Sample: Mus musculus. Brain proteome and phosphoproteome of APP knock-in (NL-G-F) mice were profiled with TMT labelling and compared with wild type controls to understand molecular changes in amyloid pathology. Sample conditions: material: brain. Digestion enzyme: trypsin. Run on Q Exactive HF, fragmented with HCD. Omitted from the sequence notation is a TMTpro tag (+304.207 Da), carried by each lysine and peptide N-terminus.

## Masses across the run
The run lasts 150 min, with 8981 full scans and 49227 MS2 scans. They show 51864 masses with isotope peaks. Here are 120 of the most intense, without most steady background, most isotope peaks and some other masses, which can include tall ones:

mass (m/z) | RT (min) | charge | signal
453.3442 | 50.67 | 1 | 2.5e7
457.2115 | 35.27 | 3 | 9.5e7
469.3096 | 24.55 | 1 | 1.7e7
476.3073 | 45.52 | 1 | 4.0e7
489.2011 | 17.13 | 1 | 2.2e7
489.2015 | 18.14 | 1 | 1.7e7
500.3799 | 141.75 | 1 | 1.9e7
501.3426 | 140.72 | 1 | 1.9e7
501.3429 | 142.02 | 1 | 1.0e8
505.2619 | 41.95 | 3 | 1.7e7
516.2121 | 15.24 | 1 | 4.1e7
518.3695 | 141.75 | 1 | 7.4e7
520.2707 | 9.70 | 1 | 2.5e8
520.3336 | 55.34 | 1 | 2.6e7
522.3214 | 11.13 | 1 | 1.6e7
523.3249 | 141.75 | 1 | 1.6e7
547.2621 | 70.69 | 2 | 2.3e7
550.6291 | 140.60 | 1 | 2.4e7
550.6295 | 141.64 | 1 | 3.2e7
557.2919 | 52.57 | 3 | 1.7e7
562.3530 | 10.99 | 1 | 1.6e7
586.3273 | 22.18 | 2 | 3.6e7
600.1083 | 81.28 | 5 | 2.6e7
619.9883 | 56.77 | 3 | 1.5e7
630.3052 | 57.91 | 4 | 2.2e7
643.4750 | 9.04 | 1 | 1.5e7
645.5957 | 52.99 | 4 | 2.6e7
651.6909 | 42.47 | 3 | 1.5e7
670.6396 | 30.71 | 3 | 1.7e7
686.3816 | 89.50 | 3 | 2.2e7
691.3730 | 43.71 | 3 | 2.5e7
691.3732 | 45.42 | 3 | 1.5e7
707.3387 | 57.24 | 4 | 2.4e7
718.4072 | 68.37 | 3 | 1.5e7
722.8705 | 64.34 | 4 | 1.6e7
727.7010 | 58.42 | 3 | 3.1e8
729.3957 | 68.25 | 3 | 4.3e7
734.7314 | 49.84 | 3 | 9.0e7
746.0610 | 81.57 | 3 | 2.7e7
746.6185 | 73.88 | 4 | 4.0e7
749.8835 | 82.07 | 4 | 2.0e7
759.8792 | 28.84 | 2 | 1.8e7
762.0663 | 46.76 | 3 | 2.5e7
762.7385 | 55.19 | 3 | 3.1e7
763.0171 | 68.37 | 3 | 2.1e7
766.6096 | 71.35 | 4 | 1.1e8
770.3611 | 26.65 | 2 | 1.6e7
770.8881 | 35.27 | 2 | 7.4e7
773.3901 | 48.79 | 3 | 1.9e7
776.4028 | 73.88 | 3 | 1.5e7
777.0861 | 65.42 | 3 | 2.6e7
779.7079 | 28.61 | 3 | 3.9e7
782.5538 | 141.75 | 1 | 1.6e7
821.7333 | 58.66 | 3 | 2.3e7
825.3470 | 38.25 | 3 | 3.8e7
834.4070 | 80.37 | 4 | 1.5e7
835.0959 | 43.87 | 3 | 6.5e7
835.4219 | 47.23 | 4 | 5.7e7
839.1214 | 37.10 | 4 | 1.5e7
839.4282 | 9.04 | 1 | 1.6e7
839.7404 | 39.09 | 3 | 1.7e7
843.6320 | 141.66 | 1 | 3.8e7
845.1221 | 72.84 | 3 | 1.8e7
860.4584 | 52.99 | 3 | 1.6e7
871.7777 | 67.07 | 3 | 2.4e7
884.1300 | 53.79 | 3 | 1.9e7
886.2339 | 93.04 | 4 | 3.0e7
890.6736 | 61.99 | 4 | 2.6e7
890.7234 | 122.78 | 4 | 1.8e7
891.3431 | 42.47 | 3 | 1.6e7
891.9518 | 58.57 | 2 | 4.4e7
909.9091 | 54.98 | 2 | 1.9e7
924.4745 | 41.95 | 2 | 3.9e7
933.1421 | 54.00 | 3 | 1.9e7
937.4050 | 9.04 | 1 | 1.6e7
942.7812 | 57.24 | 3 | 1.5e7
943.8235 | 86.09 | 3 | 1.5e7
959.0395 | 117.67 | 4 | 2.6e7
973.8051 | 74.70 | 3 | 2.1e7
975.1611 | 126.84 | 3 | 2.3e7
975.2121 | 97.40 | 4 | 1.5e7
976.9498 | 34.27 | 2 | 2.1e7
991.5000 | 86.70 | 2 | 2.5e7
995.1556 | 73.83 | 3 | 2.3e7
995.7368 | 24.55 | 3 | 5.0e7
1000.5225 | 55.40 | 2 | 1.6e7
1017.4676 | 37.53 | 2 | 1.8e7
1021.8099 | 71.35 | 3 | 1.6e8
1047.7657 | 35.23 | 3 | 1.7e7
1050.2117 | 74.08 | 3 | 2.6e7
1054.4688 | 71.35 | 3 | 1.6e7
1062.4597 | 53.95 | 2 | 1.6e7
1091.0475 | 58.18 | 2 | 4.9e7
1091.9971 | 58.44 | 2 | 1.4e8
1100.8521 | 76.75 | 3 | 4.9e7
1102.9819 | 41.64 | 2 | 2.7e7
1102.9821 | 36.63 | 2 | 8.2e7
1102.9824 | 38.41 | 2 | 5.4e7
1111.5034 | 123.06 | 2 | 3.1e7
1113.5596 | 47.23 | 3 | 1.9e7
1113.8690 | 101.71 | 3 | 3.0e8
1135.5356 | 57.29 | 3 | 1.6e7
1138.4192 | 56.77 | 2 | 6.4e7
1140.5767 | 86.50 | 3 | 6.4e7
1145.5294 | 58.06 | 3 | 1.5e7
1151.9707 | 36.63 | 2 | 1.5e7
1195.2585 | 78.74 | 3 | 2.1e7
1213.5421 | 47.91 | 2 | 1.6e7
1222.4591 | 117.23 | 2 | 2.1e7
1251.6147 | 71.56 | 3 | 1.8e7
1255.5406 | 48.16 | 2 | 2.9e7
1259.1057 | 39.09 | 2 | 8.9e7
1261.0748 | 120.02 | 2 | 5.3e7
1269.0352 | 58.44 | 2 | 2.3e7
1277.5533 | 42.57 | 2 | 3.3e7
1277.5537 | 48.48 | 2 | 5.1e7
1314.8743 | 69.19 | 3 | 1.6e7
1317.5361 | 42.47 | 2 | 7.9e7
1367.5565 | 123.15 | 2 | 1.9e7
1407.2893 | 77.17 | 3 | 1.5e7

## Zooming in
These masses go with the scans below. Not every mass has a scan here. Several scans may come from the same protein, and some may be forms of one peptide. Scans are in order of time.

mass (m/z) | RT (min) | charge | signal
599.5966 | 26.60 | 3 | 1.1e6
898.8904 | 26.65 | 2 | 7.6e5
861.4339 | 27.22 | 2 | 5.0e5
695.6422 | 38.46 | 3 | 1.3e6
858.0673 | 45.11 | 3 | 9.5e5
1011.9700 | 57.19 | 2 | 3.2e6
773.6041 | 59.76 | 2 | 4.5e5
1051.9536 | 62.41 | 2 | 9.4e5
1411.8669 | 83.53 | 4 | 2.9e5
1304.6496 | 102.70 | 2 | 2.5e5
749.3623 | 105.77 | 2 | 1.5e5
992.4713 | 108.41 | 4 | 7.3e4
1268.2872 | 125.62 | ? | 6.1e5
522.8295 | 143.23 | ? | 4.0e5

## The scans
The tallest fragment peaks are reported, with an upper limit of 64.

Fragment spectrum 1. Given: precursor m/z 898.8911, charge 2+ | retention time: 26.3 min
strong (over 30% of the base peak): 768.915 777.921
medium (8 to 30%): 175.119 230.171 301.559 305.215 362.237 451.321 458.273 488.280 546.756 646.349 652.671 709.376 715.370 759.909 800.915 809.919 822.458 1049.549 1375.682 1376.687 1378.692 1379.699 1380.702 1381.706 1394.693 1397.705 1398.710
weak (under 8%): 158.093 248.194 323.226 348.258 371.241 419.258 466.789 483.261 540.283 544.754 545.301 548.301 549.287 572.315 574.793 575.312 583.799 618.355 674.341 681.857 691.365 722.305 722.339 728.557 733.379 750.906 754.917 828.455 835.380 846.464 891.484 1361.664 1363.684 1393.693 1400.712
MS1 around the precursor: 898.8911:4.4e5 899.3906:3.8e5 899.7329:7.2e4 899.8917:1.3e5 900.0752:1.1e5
First choice: GGS[+79.9663]SASLHNS[+79.9663]LM[+15.9949]R [65%] or GGSS[+79.9663]ASLHNS[+79.9663]LM[+15.9949]R [15%] or GGSSAS[+79.9663]LHNS[+79.9663]LM[+15.9949]R [10%]
These differ only in where the modification sits.
Assignments (first sequence):
158.093	y1-NH3+
175.119	y1+
305.215	tag ion
362.237	b1+
371.241	y3-CH4SO+
419.258	b2+
488.280	b3-H3PO4+
549.287	b9-H3PO4++
575.312	b4-H3PO4+
646.349	b5-H3PO4+
733.379	b6-H3PO4+
846.464	b7-H3PO4+

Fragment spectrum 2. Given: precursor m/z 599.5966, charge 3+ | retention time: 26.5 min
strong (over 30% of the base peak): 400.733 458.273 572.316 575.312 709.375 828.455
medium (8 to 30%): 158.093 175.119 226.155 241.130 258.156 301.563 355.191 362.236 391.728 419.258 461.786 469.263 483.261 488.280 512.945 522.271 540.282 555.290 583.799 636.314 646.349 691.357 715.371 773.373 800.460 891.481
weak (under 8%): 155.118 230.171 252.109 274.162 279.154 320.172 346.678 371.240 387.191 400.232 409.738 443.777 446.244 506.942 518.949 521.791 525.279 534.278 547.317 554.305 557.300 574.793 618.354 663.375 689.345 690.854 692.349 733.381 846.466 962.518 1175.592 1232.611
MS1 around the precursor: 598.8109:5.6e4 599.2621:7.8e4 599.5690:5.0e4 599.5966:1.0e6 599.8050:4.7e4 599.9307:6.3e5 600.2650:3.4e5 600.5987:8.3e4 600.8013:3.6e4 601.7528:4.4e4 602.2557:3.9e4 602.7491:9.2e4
First choice: GGS[+79.9663]SAS[+79.9663]LHNSLM[+15.9949]R [65%] or GGSS[+79.9663]AS[+79.9663]LHNSLM[+15.9949]R [35%]
These differ only in where the modification sits.
Assignments (first sequence):
158.093	y1-NH3+
175.119	y1+
258.156	y2-CH4SO+
355.191	y6-CH4SO++
362.236	b1+
371.240	y3-CH4SO+
387.191	y6++
419.258	b2+
458.273	y4-CH4SO+
488.280	b3-H3PO4+
522.271	y4+
572.316	y5-CH4SO+
575.312	b4-H3PO4+
636.314	y5+
646.349	b5-H3PO4+
709.375	y6-CH4SO+
773.373	y6+

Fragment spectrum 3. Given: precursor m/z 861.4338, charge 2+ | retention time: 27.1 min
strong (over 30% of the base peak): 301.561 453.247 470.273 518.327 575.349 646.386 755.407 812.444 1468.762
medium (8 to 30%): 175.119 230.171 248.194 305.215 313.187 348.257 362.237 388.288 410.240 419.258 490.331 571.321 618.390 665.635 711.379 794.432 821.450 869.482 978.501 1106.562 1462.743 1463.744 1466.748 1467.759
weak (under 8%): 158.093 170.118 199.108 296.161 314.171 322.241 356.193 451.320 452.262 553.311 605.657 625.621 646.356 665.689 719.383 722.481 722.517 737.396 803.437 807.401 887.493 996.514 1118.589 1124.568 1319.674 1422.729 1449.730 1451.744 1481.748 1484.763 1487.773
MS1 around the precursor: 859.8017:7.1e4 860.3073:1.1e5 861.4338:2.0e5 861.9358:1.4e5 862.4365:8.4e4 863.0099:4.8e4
First choice: GGVGAPGS[+79.9663]PSTPPTR [90%] or GGVGAPGSPS[+79.9663]TPPTR [5%]
These differ only in where the modification sits.
Assignments (first sequence):
158.093	y1-NH3+
175.119	y1+
199.108	int(TP)
296.161	int(TPP)
305.215	tag ion
356.193	y3-NH3+
362.237	b1+
419.258	b2+
452.262	y4-H2O+
453.247	y4-NH3+
470.273	y4+
490.331	a3+
518.327	b3+
553.311	y5-H2O+
571.321	y5+
575.349	b4+
618.390	a5+
646.386	b5+
737.396	y7-H2O+
755.407	y7+
812.444	parent-H3PO4++
869.482	b8-H3PO4+
978.501	y10-H3PO4+
1106.562	y12-H3PO4+

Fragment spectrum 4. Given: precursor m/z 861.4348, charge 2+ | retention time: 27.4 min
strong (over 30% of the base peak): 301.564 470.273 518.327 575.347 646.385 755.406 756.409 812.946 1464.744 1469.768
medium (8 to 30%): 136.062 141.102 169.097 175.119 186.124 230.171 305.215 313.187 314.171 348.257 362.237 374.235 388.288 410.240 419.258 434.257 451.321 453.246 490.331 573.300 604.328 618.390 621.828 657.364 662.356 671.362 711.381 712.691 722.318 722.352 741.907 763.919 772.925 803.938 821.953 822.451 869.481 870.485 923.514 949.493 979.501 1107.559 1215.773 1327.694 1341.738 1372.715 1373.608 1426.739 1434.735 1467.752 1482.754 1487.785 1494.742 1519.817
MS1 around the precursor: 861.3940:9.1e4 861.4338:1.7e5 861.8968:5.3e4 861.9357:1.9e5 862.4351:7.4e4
The same precursor as scan 3 and at about the same time. The peaks in common include that scan's b1+, b2+, b3+, b4+, b5+, y1+, y4+ and y7+.
First choice: GGVGAPGS[+79.9663]PSTPPTR [99%]
Assignments:
175.119	y1+
305.215	tag ion
362.237	b1+
419.258	b2+
453.246	y4-NH3+
470.273	y4+
490.331	a3+
518.327	b3+
575.347	b4+
618.390	a5+
646.385	b5+
755.406	y7+
869.481	b8-H3PO4+
870.485	b8-H3PO4+ isotope

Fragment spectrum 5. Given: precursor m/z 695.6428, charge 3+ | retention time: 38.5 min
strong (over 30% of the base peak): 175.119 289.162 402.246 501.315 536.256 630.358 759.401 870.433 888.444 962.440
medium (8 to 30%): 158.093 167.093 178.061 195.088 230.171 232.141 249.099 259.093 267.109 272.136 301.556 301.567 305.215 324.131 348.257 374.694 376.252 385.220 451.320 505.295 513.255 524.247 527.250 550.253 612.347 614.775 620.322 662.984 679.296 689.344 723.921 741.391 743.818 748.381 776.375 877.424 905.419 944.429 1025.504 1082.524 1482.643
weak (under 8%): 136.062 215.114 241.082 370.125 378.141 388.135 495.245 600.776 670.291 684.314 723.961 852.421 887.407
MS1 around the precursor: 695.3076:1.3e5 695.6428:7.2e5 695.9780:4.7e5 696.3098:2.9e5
First choice: AEDS[+79.9663]SEGHEEEVLGGR [70%] or AEDSS[+79.9663]EGHEEEVLGGR [25%]
These differ only in where the modification sits.
Assignments (first sequence):
158.093	y1-NH3+
167.093	int(GH-CO)
175.119	y1+
195.088	int(GH)
215.114	y2-NH3+
232.141	y2+
241.082	int(EE-H2O)
249.099	int(HE-H2O)
259.093	int(EE)
267.109	int(HE)
272.136	y3-NH3+
289.162	y3+
305.215	tag ion
324.131	int(EGH)
348.257	a1+
370.125	int(EEE-H2O)
376.252	b1+
385.220	y4-NH3+
388.135	int(EEE)
402.246	y4+
501.315	y5+
505.295	b2+
513.255	y9++
550.253	b8-H3PO4++
612.347	y6-H2O+
614.775	b9-H3PO4++
620.322	b3+
630.358	y6+
662.984	parent-H3PO4+++
679.296	b10-H3PO4++
684.314	y13-H3PO4++
689.344	b4-H3PO4+
741.391	y7-H2O+
743.818	b11-H3PO4++
759.401	y7+
776.375	b5-H3PO4+
870.433	y8-H2O+
888.444	y8+
905.419	b6-H3PO4+
962.440	b7-H3PO4+
1025.504	y9+
1082.524	y10+
1482.643	y14-H3PO4+

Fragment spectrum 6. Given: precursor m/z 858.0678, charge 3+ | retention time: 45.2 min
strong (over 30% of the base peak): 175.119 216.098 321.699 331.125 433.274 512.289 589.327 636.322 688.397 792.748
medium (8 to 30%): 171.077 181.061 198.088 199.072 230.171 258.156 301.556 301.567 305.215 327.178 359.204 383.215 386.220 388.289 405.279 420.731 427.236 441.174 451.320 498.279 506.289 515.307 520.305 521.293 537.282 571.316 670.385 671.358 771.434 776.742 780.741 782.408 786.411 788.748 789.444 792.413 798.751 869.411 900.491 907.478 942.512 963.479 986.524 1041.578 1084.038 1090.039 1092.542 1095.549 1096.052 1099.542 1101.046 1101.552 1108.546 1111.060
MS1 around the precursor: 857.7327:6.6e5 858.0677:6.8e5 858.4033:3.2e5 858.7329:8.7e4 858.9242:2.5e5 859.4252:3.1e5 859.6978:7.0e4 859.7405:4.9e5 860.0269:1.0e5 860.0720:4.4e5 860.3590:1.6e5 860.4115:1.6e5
First choice: unidentified

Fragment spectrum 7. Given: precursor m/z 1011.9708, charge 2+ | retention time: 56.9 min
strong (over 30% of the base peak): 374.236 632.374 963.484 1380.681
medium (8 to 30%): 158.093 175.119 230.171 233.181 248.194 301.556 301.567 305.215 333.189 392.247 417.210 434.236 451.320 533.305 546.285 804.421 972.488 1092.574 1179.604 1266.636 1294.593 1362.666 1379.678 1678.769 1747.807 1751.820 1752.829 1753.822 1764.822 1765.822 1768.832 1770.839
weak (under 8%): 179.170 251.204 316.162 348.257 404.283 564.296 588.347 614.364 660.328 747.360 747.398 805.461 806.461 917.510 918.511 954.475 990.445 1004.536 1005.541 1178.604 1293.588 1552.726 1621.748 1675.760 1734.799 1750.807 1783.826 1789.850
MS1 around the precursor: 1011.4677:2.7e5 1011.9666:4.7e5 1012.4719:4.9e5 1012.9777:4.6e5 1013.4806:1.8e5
First choice: SGDNS[+79.9663]SSSLGDVVTGTR [65%] or S[+79.9663]GDNSSSSLGDVVTGTR [30%]
These differ only in where the modification sits.
Assignments (first sequence):
158.093	y1-NH3+
175.119	y1+
305.215	tag ion
316.162	y3-NH3+
333.189	y3+
392.247	b1+
417.210	y4-NH3+
434.236	y4+
533.305	y5+
546.285	y11++
564.296	b3+
614.364	y6-H2O+
632.374	y6+
660.328	b4-H2O+
747.360	b5-H3PO4+
747.398	y7+
804.421	y8+
917.510	y9+
918.511	y9+ isotope
1004.536	y10+
1005.541	y10+ isotope
1178.604	y12+
1293.588	b11-H3PO4+
1294.593	b11-H3PO4+ isotope

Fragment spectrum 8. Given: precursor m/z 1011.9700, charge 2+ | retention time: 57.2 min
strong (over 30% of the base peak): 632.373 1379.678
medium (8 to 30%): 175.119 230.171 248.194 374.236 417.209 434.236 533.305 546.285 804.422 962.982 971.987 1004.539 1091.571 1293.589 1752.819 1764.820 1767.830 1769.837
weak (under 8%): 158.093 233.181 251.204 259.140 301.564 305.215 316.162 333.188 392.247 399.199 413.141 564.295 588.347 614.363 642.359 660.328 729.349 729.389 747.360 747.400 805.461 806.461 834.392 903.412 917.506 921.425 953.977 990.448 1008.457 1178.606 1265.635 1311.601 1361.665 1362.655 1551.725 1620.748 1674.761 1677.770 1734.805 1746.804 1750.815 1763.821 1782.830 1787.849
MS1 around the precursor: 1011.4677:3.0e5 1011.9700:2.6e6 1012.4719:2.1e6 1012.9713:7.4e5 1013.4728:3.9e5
First choice: S[+79.9663]GDNSSSSLGDVVTGTR [98%]
Assignments:
158.093	y1-NH3+
175.119	y1+
259.140	y2-NH3+
305.215	tag ion
316.162	y3-NH3+
333.188	y3+
417.209	y4-NH3+
434.236	y4+
533.305	y5+
546.285	y11++
614.363	y6-H2O+
632.373	y6+
660.328	b4-H3PO4+
729.389	y7-H2O+
747.360	b5-H3PO4+
747.400	y7+
804.422	y8+
834.392	b6-H3PO4+
917.506	y9+
921.425	b7-H3PO4+
962.982	parent-H3PO4++
1004.539	y10+
1008.457	b8-H3PO4+
1091.571	y11+
1178.606	y12+
1265.635	y13+
1293.589	b11-H3PO4+
1361.665	y14-H2O+
1362.655	y14-NH3+
1379.678	y14+
1551.725	y16+

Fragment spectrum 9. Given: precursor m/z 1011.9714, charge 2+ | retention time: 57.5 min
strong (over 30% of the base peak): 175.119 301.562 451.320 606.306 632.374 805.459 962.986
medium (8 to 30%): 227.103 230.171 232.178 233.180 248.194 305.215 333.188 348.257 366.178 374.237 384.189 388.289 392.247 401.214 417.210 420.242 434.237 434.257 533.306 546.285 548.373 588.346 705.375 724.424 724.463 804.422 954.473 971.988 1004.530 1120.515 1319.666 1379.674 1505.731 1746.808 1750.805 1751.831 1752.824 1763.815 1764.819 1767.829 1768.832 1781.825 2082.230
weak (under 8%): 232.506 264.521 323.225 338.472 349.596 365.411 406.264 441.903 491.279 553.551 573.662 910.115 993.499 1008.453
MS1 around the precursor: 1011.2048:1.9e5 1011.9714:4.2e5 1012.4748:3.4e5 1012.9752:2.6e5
Same precursor as scan 8 and at about the same time. The peaks in common include that scan's y3+, y4+, y5+, y6+, y8+, y10+, y11++ and y14+.
First choice: S[+79.9663]GDNSSSSLGDVVTGTR [50%] or SGDNS[+79.9663]SSSLGDVVTGTR [20%] or SGDNSSS[+79.9663]SLGDVVTGTR [15%] or SGDNSS[+79.9663]SSLGDVVTGTR [10%]
These differ only in where the modification sits.
Assignments (first sequence):
175.119	y1+
305.215	tag ion
333.188	y3+
417.210	y4-NH3+
434.237	y4+
533.306	y5+
546.285	y11++
632.374	y6+
804.422	y8+
962.986	parent-H3PO4++
1004.530	y10+
1008.453	b8-H3PO4+
1379.674	y14+

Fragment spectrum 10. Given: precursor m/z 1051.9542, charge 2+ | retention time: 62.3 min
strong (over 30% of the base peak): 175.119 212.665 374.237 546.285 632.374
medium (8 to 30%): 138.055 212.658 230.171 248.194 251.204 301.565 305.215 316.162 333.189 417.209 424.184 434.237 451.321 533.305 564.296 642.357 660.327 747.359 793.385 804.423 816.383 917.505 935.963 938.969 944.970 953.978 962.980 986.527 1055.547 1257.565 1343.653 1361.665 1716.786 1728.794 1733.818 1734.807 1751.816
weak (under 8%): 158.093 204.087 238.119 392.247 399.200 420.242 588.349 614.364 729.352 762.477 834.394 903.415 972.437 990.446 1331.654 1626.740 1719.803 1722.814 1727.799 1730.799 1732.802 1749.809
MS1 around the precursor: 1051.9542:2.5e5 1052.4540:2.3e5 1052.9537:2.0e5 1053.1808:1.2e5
Against scan 8, this peptide measures about 79.97 Da heavier. The peaks in common include scan 8's y1+, y3+, y4+, y5+, y6+, y8+ and y9+.
First choice: S[+79.9663]GDNSSSS[+79.9663]LGDVVTGTR [85%] or S[+79.9663]GDNSSS[+79.9663]SLGDVVTGTR [10%]
These differ only in where the modification sits.
Assignments (first sequence):
158.093	y1-NH3+
175.119	y1+
305.215	tag ion
316.162	y3-NH3+
333.189	y3+
417.209	y4-NH3+
434.237	y4+
533.305	y5+
546.285	b3-H3PO4+
614.364	y6-H2O+
632.374	y6+
660.327	b4-H3PO4+
747.359	b5-H3PO4+
804.423	y8+
834.394	b6-H3PO4+
917.505	y9+
986.527	y10-H3PO4+
1361.665	y14-H3PO4+

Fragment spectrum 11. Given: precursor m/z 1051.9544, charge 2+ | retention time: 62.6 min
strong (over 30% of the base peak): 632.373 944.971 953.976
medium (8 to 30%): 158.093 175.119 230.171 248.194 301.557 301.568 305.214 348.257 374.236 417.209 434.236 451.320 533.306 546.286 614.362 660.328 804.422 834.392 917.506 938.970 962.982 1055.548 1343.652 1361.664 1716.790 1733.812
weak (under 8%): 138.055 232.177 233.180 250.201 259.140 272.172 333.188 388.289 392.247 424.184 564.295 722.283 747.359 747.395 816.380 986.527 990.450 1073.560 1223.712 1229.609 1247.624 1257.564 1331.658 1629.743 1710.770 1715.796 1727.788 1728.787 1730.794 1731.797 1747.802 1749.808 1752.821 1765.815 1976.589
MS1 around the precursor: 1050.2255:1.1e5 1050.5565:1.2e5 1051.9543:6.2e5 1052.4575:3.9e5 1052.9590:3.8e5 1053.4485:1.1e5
Same precursor as scan 10 and at about the same time. Shared peaks include that scan's y1+, y3+, y4+, y5+, y6+, y8+ and y9+.
First choice: S[+79.9663]GDNSSSS[+79.9663]LGDVVTGTR [90%] or S[+79.9663]GDNSSS[+79.9663]SLGDVVTGTR [5%]
These differ only in where the modification sits.
Assignments (first sequence):
158.093	y1-NH3+
175.119	y1+
259.140	y2-NH3+
305.214	tag ion
333.188	y3+
417.209	y4-NH3+
434.236	y4+
533.306	y5+
546.286	b3-H3PO4+
614.362	y6-H2O+
632.373	y6+
660.328	b4-H3PO4+
747.359	b5-H3PO4+
747.395	y7+
804.422	y8+
834.392	b6-H3PO4+
917.506	y9+
986.527	y10-H3PO4+
1073.560	y11-H3PO4+
1247.624	y13-H3PO4+
1361.664	y14-H3PO4+

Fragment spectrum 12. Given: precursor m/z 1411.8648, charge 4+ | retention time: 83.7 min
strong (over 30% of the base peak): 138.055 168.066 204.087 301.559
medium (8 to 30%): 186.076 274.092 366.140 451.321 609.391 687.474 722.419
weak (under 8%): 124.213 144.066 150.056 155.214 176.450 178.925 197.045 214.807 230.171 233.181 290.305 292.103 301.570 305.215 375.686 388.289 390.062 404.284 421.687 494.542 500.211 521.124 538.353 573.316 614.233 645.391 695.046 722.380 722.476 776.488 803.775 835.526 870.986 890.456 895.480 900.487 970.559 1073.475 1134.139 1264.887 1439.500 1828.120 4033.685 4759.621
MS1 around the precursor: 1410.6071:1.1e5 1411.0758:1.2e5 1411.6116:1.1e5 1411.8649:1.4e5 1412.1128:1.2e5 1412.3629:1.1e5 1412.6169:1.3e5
First choice: unknown

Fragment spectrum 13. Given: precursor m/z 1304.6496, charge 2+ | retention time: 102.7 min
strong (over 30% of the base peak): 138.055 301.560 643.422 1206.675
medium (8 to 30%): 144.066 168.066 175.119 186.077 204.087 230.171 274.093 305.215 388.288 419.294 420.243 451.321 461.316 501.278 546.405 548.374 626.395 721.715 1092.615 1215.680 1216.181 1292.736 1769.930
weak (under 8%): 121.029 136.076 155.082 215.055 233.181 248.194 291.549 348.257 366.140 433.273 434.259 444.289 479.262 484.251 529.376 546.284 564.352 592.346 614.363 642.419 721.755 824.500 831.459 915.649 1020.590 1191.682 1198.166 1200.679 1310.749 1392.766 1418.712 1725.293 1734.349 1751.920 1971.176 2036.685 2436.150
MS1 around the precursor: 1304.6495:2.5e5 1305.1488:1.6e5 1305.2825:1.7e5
First choice: RLS[+79.9663]PPGGS[+79.9663]GSGVPGGGPLLPTAGR [80%] or RLS[+79.9663]PPGGSGS[+79.9663]GVPGGGPLLPTAGR [10%]
These differ only in where the modification sits.
Assignments (first sequence):
175.119	y1+
305.215	tag ion
461.316	b1+
479.262	int(PGGGPL)
484.251	y5-NH3+
501.278	y5+
546.405	a2+
614.363	y6+
643.422	b3-H3PO4+
824.500	y8+
1092.615	y12+
1191.682	y13+
1392.766	y16+
1418.712	b12-H3PO4+
1769.930	y21-H3PO4+

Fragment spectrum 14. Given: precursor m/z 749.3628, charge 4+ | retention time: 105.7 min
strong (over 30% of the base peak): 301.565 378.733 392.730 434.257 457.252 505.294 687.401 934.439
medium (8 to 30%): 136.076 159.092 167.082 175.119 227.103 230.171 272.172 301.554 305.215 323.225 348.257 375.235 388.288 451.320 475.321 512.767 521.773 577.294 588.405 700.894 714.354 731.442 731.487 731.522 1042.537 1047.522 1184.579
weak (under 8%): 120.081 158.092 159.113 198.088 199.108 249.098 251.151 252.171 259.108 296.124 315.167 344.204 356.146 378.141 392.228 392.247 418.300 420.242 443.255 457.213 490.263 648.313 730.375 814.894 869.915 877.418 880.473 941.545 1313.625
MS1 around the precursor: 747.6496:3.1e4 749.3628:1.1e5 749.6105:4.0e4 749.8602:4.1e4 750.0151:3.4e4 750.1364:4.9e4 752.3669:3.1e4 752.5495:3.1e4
First choice: EALS[+79.9663]PEEVQSVQEHLGYHSDSLR [99%]
Assignments:
136.076	Y immonium
158.092	y1-NH3+
175.119	y1+
305.215	tag ion
315.167	int(VQS)
356.146	int(PEE)
375.235	y3+
378.141	int(LS[+79.9663]P)
434.257	b1+
490.263	y4+
505.294	b2+
577.294	y5+
648.313	y11-H2O++
687.401	b4-H3PO4+
714.354	y6+
869.915	y15-NH3++
877.418	y7+
934.439	y8+
1042.537	b7-H3PO4+
1047.522	y9+
1184.579	y10+
1313.625	y11+

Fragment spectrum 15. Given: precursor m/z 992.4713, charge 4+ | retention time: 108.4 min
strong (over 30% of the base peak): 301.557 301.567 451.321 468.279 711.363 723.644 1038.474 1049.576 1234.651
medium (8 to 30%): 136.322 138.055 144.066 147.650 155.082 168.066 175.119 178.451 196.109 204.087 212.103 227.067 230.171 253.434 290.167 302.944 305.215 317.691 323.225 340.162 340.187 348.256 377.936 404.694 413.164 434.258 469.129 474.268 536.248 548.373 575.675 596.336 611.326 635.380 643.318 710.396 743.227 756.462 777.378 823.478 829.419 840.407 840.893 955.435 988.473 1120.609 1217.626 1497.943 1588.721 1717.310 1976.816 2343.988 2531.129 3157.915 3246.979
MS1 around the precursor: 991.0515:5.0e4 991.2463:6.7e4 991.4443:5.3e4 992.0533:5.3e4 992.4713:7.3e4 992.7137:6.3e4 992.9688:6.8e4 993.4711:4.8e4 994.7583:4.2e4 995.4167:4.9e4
First choice: YQDEDT[+79.9663]PPLEHS[+79.9663]PAHLPNQVNAPELVHVAER [90%]
Assignments:
175.119	y1+
305.215	tag ion
340.162	int(PNQ)
340.187	int(PLE)
468.279	b1+
474.268	y4+
596.336	b2+
611.326	y5+
710.396	y6+
711.363	b3+
823.478	y7+
840.407	b4+
955.435	b5+
1038.474	b6-H3PO4+
1049.576	y9+
1120.609	y10+
1217.626	y11-NH3+
1234.651	y11+

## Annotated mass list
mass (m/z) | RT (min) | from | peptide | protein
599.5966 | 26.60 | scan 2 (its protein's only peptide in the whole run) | GGS[+79.9663]SAS[+79.9663]LHNSLM[+15.9949]R (site uncertain) | Slc24a2 (rests on one peptide)
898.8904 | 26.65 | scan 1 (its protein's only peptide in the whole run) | GGS[+79.9663]SASLHNS[+79.9663]LM[+15.9949]R (site uncertain) | Slc24a2 (rests on one peptide)
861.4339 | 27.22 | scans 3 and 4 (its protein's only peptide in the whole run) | GGVGAPGS[+79.9663]PSTPPTR | Ppm1h (rests on one peptide)
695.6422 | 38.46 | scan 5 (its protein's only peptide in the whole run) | AEDS[+79.9663]SEGHEEEVLGGR (site uncertain) | Ptprn (rests on one peptide)
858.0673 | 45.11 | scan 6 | not assigned | -
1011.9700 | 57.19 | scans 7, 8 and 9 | S[+79.9663]GDNSSSSLGDVVTGTR | Cacnb1
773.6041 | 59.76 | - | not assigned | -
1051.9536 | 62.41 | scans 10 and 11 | S[+79.9663]GDNSSSS[+79.9663]LGDVVTGTR (site uncertain) | Cacnb1
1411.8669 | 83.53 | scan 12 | not assigned | -
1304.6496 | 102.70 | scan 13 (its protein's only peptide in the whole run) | RLS[+79.9663]PPGGS[+79.9663]GSGVPGGGPLLPTAGR (site uncertain) | Nlgn2 (rests on one peptide)
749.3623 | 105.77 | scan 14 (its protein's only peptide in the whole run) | EALS[+79.9663]PEEVQSVQEHLGYHSDSLR | Ciapin1 (rests on one peptide)
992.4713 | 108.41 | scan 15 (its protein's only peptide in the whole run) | YQDEDT[+79.9663]PPLEHS[+79.9663]PAHLPNQVNAPELVHVAER | Dlg4 (rests on one peptide)
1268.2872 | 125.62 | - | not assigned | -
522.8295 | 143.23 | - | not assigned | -